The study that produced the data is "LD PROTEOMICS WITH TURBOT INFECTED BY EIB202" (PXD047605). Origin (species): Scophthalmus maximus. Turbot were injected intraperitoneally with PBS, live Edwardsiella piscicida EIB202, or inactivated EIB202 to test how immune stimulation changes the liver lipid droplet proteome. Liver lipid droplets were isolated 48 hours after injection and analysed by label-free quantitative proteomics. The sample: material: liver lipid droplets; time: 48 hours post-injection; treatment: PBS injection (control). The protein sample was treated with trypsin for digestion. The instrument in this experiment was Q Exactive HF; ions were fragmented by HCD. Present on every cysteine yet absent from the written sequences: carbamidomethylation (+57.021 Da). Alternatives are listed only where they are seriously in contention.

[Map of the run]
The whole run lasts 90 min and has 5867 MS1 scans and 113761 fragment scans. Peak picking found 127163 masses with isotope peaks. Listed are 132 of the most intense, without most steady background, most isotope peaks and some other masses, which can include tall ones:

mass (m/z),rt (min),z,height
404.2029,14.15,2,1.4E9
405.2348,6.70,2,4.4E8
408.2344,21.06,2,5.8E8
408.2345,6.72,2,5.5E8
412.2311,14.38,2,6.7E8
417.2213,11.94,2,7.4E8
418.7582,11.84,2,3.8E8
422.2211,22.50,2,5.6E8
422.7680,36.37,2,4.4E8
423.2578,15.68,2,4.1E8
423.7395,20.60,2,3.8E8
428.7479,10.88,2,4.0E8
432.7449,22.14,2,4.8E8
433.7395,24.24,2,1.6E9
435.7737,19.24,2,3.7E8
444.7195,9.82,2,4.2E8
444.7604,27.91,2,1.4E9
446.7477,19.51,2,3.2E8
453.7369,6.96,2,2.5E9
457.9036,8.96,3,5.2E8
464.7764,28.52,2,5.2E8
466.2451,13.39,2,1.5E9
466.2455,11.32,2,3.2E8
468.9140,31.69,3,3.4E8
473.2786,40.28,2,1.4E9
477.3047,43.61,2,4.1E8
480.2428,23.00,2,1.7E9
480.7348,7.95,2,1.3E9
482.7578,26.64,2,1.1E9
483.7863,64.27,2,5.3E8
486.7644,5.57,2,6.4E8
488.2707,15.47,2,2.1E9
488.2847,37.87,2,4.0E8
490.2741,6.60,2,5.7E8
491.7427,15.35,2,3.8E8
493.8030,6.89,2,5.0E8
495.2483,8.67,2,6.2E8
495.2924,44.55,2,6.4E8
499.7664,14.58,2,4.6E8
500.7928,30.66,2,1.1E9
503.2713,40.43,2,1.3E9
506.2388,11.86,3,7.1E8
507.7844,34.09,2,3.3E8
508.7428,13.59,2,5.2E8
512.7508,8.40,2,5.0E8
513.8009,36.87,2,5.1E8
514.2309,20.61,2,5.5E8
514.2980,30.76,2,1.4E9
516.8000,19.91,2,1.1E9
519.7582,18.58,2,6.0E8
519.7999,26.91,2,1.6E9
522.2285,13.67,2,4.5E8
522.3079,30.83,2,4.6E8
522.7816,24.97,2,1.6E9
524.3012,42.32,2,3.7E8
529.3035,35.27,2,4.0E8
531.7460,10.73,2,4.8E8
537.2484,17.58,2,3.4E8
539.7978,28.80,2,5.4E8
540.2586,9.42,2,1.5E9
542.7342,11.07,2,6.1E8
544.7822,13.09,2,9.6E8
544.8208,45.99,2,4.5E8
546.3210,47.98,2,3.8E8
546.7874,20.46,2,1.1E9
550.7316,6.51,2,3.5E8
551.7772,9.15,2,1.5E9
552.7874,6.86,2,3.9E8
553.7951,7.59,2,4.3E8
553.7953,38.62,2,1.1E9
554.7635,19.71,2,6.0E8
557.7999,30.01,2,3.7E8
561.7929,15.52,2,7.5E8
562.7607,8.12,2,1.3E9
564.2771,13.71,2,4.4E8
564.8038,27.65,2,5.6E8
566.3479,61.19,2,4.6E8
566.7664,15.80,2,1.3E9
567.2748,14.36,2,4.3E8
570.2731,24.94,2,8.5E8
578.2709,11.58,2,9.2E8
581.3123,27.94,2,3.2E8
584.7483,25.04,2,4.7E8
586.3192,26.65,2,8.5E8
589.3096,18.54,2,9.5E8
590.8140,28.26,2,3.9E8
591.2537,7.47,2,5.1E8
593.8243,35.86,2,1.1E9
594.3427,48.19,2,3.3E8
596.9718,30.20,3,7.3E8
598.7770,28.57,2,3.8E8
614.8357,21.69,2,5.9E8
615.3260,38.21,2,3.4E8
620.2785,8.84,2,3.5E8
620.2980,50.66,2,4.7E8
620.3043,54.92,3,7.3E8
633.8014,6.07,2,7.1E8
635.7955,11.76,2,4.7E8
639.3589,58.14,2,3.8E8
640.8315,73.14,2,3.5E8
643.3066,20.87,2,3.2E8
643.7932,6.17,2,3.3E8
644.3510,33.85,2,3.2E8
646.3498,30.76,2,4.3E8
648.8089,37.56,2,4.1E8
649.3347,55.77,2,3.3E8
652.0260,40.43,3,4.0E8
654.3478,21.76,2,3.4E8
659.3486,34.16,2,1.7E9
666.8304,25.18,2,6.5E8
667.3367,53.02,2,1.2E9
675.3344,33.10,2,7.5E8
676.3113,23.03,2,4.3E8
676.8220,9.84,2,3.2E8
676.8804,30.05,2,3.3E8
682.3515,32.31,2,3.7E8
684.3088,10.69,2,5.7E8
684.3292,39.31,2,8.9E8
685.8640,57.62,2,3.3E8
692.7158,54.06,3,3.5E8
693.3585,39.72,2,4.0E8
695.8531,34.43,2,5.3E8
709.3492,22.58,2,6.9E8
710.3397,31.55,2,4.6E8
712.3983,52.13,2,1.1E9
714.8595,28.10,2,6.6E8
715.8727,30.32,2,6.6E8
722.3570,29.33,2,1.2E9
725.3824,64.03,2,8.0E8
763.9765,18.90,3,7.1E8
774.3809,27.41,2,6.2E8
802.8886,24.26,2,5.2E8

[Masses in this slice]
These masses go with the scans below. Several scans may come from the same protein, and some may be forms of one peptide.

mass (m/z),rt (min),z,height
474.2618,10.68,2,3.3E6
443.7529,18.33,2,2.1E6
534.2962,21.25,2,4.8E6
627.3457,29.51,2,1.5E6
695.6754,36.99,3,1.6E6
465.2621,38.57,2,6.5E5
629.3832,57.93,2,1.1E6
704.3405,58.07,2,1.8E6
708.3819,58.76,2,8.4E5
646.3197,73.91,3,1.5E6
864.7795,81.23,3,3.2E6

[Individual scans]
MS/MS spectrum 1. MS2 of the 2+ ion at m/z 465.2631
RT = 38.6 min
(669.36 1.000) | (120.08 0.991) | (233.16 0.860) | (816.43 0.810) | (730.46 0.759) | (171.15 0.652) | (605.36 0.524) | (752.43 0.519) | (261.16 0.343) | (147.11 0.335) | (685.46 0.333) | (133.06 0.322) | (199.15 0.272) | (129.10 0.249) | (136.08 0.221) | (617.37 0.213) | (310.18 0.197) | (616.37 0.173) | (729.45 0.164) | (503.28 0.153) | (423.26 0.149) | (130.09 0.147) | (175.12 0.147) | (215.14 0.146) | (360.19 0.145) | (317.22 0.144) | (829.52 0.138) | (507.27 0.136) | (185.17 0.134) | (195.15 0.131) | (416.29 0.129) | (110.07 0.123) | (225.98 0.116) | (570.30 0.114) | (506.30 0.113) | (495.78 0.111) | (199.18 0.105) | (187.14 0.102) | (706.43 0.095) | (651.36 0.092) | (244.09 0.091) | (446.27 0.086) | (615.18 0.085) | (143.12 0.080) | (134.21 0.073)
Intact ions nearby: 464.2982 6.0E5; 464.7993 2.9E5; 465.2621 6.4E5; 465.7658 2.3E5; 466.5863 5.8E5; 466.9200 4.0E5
Candidate peptides:
1. IFVM[Oxidation]LYK, probability 99%
Interpreted peaks:
120.08: immonium F
129.10: y1-H2O
130.09: y1-NH3
136.08: immonium Y
147.11: y1
233.16: a2
261.16: b2
310.18: y2
360.19: VM[Oxidation]L internal
423.26: y3
506.30: y4-CH4SO
507.27: b4
570.30: y4
605.36: y5-CH4SO
669.36: y5
752.43: y6-CH4SO
816.43: y6

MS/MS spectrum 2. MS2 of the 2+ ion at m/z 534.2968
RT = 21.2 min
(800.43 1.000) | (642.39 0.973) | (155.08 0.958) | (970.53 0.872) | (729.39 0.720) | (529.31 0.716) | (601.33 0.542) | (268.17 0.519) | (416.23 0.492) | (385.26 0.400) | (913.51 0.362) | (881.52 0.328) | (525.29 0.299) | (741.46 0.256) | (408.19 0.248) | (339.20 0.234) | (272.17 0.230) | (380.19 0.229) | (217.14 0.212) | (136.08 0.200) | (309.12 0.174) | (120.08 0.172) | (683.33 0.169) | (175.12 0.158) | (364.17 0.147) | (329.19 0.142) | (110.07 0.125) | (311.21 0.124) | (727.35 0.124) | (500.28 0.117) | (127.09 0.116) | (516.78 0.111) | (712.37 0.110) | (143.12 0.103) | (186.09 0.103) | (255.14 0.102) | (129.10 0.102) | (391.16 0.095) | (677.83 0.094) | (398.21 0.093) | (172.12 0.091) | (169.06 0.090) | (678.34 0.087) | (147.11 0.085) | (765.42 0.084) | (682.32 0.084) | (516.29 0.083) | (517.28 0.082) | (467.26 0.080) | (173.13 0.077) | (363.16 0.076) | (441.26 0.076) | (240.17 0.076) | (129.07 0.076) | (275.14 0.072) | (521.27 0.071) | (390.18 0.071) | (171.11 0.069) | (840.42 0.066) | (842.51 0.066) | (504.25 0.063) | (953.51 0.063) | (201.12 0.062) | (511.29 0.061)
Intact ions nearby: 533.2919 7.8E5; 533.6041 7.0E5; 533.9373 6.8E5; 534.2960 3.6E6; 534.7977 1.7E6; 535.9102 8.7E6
Candidate peptides:
1. PGLAQTDLPR, probability 99%
Interpreted peaks:
127.09: a2
143.12: GL-CO internal
155.08: b2
171.11: GL internal
175.12: y1
240.17: a3
255.14: y2-NH3
268.17: b3
272.17: y2
311.21: a4
339.20: b4
385.26: y3
467.26: b5
500.28: y4
525.29: precursor-H2O(2+)
601.33: y5
683.33: b7
729.39: y6
800.43: y7
913.51: y8
953.51: y9-NH3
970.53: y9

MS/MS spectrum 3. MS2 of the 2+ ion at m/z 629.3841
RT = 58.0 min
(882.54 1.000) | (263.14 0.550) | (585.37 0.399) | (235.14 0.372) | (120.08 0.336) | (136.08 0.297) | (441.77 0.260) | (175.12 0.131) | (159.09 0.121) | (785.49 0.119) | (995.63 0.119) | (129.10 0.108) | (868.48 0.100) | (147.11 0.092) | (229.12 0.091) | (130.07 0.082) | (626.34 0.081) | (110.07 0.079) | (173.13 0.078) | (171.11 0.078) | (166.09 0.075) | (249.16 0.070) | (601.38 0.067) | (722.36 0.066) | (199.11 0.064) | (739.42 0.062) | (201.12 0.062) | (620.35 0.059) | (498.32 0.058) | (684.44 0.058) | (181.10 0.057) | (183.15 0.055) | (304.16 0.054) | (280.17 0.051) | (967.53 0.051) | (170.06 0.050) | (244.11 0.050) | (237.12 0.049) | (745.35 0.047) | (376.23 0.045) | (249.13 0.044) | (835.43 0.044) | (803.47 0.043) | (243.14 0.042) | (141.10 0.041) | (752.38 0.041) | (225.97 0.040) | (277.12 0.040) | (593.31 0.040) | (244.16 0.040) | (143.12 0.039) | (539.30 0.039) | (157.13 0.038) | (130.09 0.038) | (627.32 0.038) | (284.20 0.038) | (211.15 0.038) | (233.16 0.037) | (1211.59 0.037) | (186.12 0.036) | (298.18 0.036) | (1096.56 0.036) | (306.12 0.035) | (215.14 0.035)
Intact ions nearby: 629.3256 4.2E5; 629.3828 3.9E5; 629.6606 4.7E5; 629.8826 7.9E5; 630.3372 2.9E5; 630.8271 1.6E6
Candidate peptides:
1. VYLPTVPITVR, probability 99%
Interpreted peaks:
136.08: immonium Y
173.13: TV-CO internal
175.12: y1
181.10: PT-H2O internal
183.15: LP-CO internal
199.11: PT internal
201.12: TV internal
211.15: LP internal
215.14: IT internal
235.14: a2
263.14: b2
280.17: PTV-H2O internal
298.18: PTV internal
376.23: b3
441.77: y8(2+)
498.32: y9(2+)
585.37: y5
684.44: y6
785.49: y7
882.54: y8
995.63: y9
Apparently also in the isolation window: LGLLDYDEVELSNLHR, charge 3, m/z 629.33; its peaks: b2 171.11, b3 284.20, y4 539.30, y5 626.34, y8 967.53

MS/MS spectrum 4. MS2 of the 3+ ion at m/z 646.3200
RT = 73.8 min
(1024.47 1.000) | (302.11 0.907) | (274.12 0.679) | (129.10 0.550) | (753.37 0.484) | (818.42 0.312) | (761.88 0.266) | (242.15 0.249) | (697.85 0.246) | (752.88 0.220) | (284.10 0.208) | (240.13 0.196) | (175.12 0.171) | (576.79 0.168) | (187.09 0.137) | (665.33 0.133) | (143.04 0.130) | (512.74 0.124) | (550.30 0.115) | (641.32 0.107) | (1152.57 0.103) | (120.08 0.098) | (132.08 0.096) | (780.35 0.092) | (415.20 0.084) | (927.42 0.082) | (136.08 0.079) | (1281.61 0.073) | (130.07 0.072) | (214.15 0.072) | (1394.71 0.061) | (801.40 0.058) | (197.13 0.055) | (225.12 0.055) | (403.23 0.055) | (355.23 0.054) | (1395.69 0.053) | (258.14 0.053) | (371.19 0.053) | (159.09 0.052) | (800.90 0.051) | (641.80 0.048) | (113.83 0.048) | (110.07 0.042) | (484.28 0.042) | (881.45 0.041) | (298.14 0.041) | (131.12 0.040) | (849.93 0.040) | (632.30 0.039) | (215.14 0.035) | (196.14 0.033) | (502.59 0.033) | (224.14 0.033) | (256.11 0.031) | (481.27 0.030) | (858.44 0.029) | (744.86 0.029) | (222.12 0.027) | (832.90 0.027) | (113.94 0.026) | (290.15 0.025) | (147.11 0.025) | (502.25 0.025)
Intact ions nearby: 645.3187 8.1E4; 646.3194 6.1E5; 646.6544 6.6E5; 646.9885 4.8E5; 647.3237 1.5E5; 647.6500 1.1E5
Candidate peptides:
1. DWIQLEKPFDDFIDR, probability 99%
Interpreted peaks:
120.08: immonium F
159.09: immonium W
175.12: y1
214.15: IQ-CO internal
240.13: EK-H2O internal
242.15: IQ internal
258.14: EK internal
274.12: a2
284.10: b2-H2O
290.15: y2
302.11: b2
355.23: IQL internal
403.23: y3
415.20: b3
484.28: IQLE internal
512.74: y8(2+)
550.30: y4
576.79: y9(2+)
632.30: y10-H2O(2+)
665.33: y5
697.85: y11(2+)
752.88: y12-H2O(2+)
753.37: y12-NH3(2+)
761.88: y12(2+)
780.35: y6
818.42: y13(2+)
927.42: y7
1024.47: y8
1152.57: y9
1281.61: y10

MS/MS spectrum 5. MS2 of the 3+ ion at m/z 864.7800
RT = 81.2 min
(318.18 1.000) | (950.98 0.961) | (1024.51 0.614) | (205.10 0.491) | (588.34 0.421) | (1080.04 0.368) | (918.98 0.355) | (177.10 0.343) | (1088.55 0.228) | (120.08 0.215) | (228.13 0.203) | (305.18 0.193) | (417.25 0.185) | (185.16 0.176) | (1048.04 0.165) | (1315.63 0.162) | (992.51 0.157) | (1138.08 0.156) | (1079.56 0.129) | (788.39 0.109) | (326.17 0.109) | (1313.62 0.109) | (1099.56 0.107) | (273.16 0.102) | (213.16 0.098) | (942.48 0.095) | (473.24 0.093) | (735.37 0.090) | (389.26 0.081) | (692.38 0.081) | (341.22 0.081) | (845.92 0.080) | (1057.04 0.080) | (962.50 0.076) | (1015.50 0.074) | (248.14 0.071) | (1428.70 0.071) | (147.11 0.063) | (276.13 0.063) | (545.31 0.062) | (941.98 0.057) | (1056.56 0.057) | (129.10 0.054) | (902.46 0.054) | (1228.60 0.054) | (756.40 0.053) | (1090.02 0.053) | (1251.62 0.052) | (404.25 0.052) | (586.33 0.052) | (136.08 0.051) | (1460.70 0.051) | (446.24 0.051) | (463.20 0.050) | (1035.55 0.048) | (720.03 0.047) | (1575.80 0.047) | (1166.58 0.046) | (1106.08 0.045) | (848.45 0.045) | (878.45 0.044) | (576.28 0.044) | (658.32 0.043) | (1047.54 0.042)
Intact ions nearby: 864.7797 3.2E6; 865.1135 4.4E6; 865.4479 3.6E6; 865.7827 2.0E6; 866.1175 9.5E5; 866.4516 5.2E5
Candidate peptides:
1. GFLVQFPLDFLSEHNLM[Oxidation]PSVGTK, probability 99%
Interpreted peaks:
120.08: immonium F
129.10: y1-H2O
147.11: y1
177.10: a2
185.16: LV-CO internal
205.10: b2
213.16: LV internal
228.13: VQ internal
248.14: QF-CO internal
276.13: QF internal
305.18: y3
318.18: b3
326.17: PLD internal
341.22: LVQ internal
389.26: a4
404.25: y4
417.25: b4
473.24: y9-NH3(2+)
545.31: b5
586.33: PLDFL internal
588.34: y6
658.32: y12(2+)
692.38: b6
735.37: y7
756.40: y14-CH4SO(2+)
788.39: y14(2+)
845.92: y15(2+)
848.45: y8
902.46: y16(2+)
918.98: y17-CH4SO(2+)
941.98: y17-H2O(2+)
942.48: y17-NH3(2+)
950.98: y17(2+)
962.50: y9
992.51: y18-CH4SO(2+)
1015.50: y18-H2O(2+)
1024.51: y18(2+)
1080.04: y19-NH3(2+)
1088.55: y19(2+)
1099.56: y10
1106.08: y20-CH4SO(2+)
1138.08: y20(2+)
1228.60: y11
1315.63: y12
1575.80: y14

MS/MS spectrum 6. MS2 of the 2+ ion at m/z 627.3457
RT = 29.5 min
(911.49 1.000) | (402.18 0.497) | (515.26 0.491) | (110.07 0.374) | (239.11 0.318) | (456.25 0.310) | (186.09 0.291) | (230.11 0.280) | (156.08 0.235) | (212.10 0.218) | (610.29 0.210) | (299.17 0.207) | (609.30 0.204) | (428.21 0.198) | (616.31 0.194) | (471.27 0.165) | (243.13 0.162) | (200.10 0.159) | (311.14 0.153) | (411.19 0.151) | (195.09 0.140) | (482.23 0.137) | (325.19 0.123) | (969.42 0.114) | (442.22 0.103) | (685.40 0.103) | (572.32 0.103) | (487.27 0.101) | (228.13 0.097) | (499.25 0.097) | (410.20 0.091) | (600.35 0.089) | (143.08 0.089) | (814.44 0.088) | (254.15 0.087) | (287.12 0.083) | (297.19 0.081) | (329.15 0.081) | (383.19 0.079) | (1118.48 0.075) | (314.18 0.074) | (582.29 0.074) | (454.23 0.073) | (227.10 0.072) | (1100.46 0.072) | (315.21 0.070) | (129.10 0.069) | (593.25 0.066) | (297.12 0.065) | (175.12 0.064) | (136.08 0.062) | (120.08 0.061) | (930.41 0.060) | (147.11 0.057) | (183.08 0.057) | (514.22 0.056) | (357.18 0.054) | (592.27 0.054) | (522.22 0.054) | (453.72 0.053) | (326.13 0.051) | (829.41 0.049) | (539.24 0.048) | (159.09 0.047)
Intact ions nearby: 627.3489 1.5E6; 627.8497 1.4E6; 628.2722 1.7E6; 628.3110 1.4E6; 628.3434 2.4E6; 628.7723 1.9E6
Candidate peptides:
1. AASLPELTPAQR, probability 99%
Interpreted peaks:
143.08: b2
175.12: y1
212.10: b3-H2O
230.11: b3
325.19: b4-H2O
456.25: y8(2+)
471.27: y4
572.32: y5
685.40: y6
814.44: y7
911.49: y8

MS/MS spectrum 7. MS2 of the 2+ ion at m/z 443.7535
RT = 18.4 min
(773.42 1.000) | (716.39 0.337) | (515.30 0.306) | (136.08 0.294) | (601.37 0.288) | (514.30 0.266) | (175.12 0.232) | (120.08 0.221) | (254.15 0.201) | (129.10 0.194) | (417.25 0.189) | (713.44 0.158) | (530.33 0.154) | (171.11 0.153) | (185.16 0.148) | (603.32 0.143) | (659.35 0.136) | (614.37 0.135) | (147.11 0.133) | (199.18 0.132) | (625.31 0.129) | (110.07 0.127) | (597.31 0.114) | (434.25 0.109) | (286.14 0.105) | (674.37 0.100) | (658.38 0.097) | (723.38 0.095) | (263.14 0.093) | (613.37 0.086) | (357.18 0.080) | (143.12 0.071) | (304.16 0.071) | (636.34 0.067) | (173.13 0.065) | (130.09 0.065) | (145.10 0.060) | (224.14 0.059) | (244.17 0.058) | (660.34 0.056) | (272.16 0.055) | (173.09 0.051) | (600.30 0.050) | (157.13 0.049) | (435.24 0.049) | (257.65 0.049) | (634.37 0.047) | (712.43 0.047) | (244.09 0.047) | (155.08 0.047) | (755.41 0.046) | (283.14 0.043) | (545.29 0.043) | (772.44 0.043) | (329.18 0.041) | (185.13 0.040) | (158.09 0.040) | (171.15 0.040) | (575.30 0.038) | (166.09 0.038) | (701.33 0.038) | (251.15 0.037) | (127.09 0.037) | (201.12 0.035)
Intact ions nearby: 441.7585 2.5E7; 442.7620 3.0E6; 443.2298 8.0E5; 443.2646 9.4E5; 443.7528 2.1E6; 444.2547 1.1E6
Candidate peptides:
1. IGDAIIER, probability 99%
Interpreted peaks:
143.12: a2
158.09: y1-NH3
171.11: b2
175.12: y1
244.09: GDA internal
286.14: b3
304.16: y2
329.18: a4
357.18: b4
417.25: y3
435.24: precursor-NH3(2+)
530.33: y4
601.37: y5
716.39: y6
755.41: y7-H2O
773.42: y7

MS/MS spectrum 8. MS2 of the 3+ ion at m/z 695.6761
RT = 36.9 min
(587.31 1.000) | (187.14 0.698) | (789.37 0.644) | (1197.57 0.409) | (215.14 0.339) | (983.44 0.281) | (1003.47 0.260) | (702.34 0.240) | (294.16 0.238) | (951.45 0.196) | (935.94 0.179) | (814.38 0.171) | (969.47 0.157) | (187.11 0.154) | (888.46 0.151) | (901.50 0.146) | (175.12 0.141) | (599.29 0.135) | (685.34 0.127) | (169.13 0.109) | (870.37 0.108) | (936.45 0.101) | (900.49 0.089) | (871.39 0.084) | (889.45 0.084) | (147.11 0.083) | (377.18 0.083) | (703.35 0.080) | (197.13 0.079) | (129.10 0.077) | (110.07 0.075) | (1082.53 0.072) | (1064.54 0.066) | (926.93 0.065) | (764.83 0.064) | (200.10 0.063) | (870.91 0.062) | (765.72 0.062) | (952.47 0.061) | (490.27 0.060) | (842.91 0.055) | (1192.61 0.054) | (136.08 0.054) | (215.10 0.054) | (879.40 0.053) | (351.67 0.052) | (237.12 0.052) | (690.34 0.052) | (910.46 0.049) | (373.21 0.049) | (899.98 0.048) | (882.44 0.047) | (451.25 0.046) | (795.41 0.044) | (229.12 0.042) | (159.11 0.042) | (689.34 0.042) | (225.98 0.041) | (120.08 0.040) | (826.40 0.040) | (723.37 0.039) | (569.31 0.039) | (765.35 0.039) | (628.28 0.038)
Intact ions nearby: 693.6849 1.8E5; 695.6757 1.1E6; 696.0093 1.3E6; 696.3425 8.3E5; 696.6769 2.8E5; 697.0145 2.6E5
Candidate peptides:
1. TILGGHTDSSIDVSDPISDR, probability 99%
Interpreted peaks:
110.07: immonium H
159.11: VS-CO internal
175.12: y1
187.11: VS internal
187.14: a2
197.13: b2-H2O
215.10: DV internal
215.14: b2
229.12: ID internal
237.12: y4-NH3(2+)
294.16: y5(2+)
351.67: y6(2+)
377.18: y3
490.27: y4
569.31: y5-H2O
587.31: y5
599.29: b12(2+)
702.34: y6
789.37: y7
795.41: b8
879.40: y17(2+)
882.44: b9
888.46: y8
889.45: b18-H2O(2+)
926.93: y18-H2O(2+)
935.94: y18(2+)
951.45: b10-H2O
969.47: b10
1003.47: y9
1064.54: b11-H2O
1082.53: b11
1197.57: b12

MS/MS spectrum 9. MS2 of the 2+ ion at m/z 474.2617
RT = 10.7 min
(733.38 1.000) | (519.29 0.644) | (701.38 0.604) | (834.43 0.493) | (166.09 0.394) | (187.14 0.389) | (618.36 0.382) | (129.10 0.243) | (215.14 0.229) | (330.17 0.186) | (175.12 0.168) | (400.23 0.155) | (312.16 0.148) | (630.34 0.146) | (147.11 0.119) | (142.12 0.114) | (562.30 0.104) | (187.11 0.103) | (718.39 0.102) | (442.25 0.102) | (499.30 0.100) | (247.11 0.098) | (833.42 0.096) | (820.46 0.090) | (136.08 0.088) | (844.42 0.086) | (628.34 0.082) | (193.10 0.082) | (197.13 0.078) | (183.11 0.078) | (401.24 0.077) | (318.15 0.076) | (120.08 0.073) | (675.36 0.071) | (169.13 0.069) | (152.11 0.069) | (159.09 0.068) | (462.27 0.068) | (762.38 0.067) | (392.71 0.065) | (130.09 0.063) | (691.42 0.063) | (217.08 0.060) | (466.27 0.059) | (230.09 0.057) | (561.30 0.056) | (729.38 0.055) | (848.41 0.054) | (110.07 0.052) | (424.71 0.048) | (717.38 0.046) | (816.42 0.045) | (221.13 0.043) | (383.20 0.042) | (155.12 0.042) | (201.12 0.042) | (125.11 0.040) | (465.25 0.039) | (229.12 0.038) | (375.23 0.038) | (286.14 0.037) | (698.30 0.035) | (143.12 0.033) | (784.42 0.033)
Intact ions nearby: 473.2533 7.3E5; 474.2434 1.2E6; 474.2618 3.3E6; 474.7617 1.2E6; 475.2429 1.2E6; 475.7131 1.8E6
Candidate peptides:
1. LTDVGSVTR, probability 99%
Interpreted peaks:
175.12: y1
183.11: VT-H2O internal
187.11: SV internal
187.14: a2
197.13: b2-H2O
201.12: VT internal
215.14: b2
217.08: TD internal
312.16: b3-H2O
330.17: b3
375.23: y3
462.27: y4
465.25: precursor-H2O(2+)
519.29: y5
618.36: y6
733.38: y7
816.42: y8-H2O
834.43: y8
Apparently also in the isolation window: VM[Oxidation]AMVPQR, charge 2, m/z 474.24; its peaks: b2 247.11, b3 318.15, y3 400.23, y4 499.30, y5 630.34, y6 701.38, y7 848.41

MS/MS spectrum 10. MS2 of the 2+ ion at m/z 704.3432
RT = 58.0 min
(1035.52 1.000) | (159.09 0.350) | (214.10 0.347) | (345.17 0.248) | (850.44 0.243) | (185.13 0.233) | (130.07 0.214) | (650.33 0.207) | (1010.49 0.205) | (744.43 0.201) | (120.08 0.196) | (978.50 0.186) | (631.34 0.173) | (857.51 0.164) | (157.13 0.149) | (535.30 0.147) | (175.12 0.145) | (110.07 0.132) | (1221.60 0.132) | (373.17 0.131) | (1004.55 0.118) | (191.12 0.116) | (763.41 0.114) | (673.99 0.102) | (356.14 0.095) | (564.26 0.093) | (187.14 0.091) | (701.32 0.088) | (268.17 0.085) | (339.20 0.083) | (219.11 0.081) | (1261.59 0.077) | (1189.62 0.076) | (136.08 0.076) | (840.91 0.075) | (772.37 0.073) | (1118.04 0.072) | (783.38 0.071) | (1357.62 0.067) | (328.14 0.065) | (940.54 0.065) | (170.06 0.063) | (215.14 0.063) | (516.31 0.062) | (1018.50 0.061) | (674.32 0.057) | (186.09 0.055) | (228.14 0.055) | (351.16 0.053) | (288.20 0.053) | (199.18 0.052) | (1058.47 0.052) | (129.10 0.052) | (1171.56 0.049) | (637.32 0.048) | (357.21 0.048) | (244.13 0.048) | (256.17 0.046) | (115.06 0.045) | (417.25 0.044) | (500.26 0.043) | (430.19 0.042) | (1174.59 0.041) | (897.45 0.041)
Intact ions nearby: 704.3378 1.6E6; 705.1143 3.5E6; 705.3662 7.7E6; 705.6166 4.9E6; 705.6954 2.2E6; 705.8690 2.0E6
Candidate peptides:
1. WWGQSIDNFVR, probability 99%
Interpreted peaks:
120.08: immonium F
159.09: immonium W
175.12: y1
186.09: GQ internal
345.17: a2
373.17: b2
430.19: b3
535.30: y4
650.33: y5
763.41: y6
850.44: y7
978.50: y8
1018.50: y9-NH3
1035.52: y9
1221.60: y10
Apparently also in the isolation window: AFGQM[Oxidation]LLDVELR, charge 2, m/z 704.37; its peaks: b2 219.11, y2 288.20, y3 417.25, y4 516.31, y5 631.34, y6 744.43, y7 857.51, y8 1004.55, y10 1189.62

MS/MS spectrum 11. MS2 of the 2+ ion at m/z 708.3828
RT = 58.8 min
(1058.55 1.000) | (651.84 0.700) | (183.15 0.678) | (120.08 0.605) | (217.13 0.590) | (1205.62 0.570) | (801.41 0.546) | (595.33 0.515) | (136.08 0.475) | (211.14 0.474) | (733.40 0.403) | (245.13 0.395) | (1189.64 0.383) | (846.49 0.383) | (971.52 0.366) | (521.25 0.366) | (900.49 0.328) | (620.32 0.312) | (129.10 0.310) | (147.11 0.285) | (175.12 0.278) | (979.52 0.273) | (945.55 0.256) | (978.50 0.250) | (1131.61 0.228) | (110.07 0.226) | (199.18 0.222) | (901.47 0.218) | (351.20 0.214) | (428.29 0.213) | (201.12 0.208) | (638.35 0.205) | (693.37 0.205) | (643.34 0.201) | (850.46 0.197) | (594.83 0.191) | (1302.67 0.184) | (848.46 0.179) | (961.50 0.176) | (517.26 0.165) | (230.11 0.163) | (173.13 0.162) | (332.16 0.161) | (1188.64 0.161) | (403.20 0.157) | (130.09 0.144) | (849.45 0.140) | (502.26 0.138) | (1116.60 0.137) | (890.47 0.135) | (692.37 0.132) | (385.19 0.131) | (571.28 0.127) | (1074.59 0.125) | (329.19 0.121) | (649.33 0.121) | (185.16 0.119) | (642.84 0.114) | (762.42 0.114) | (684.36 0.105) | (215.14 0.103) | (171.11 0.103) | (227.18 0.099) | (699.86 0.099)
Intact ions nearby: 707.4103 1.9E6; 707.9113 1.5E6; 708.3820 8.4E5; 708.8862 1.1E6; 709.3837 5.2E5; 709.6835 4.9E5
Candidate peptides:
1. IPFSAVYSTVGFK, probability 99%
Interpreted peaks:
120.08: immonium F
129.10: y1-H2O
130.09: y1-NH3
136.08: immonium Y
147.11: y1
171.11: AV internal
173.13: TV-CO internal
183.15: a2
201.12: TV internal
211.14: b2
217.13: PF-CO internal
245.13: PF internal
332.16: PFS internal
351.20: y3
403.20: PFSA internal
502.26: PFSAV internal
638.35: y6
642.84: y12-H2O(2+)
651.84: y12(2+)
699.86: precursor-NH3(2+)
801.41: y7
900.49: y8
971.52: y9
1058.55: y10
1205.62: y11
1302.67: y12

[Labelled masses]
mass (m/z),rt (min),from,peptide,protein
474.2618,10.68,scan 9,LTDVGSVTR,PLD1
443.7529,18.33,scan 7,IGDAIIER,PLD1
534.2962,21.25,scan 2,PGLAQTDLPR,PLD1
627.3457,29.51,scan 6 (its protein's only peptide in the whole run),AASLPELTPAQR,PCI domain-containing protein (A0A6A4TPR2) (rests on one peptide)
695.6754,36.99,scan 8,TILGGHTDSSIDVSDPISDR,PLD1
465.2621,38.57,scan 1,IFVM[Oxidation]LYK,PLD1
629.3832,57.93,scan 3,VYLPTVPITVR,PLD1
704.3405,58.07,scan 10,WWGQSIDNFVR,PLD1
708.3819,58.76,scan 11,IPFSAVYSTVGFK,PLD1
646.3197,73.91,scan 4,DWIQLEKPFDDFIDR,PLD1
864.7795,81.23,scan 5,GFLVQFPLDFLSEHNLM[Oxidation]PSVGTK,PLD1

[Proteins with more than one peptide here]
- Scans 1, 2, 3, 4, 5, 7, 8, 9, 10 and 11: 10 peptides of Phospholipase (PLD1, A0A8D3AZJ7). These scans cover residues 65-77, 83-93, 340-350, 437-443, 516-524, 635-649, 776-783, 941-960, 1002-1011 and 1021-1043 of its 1053 residues.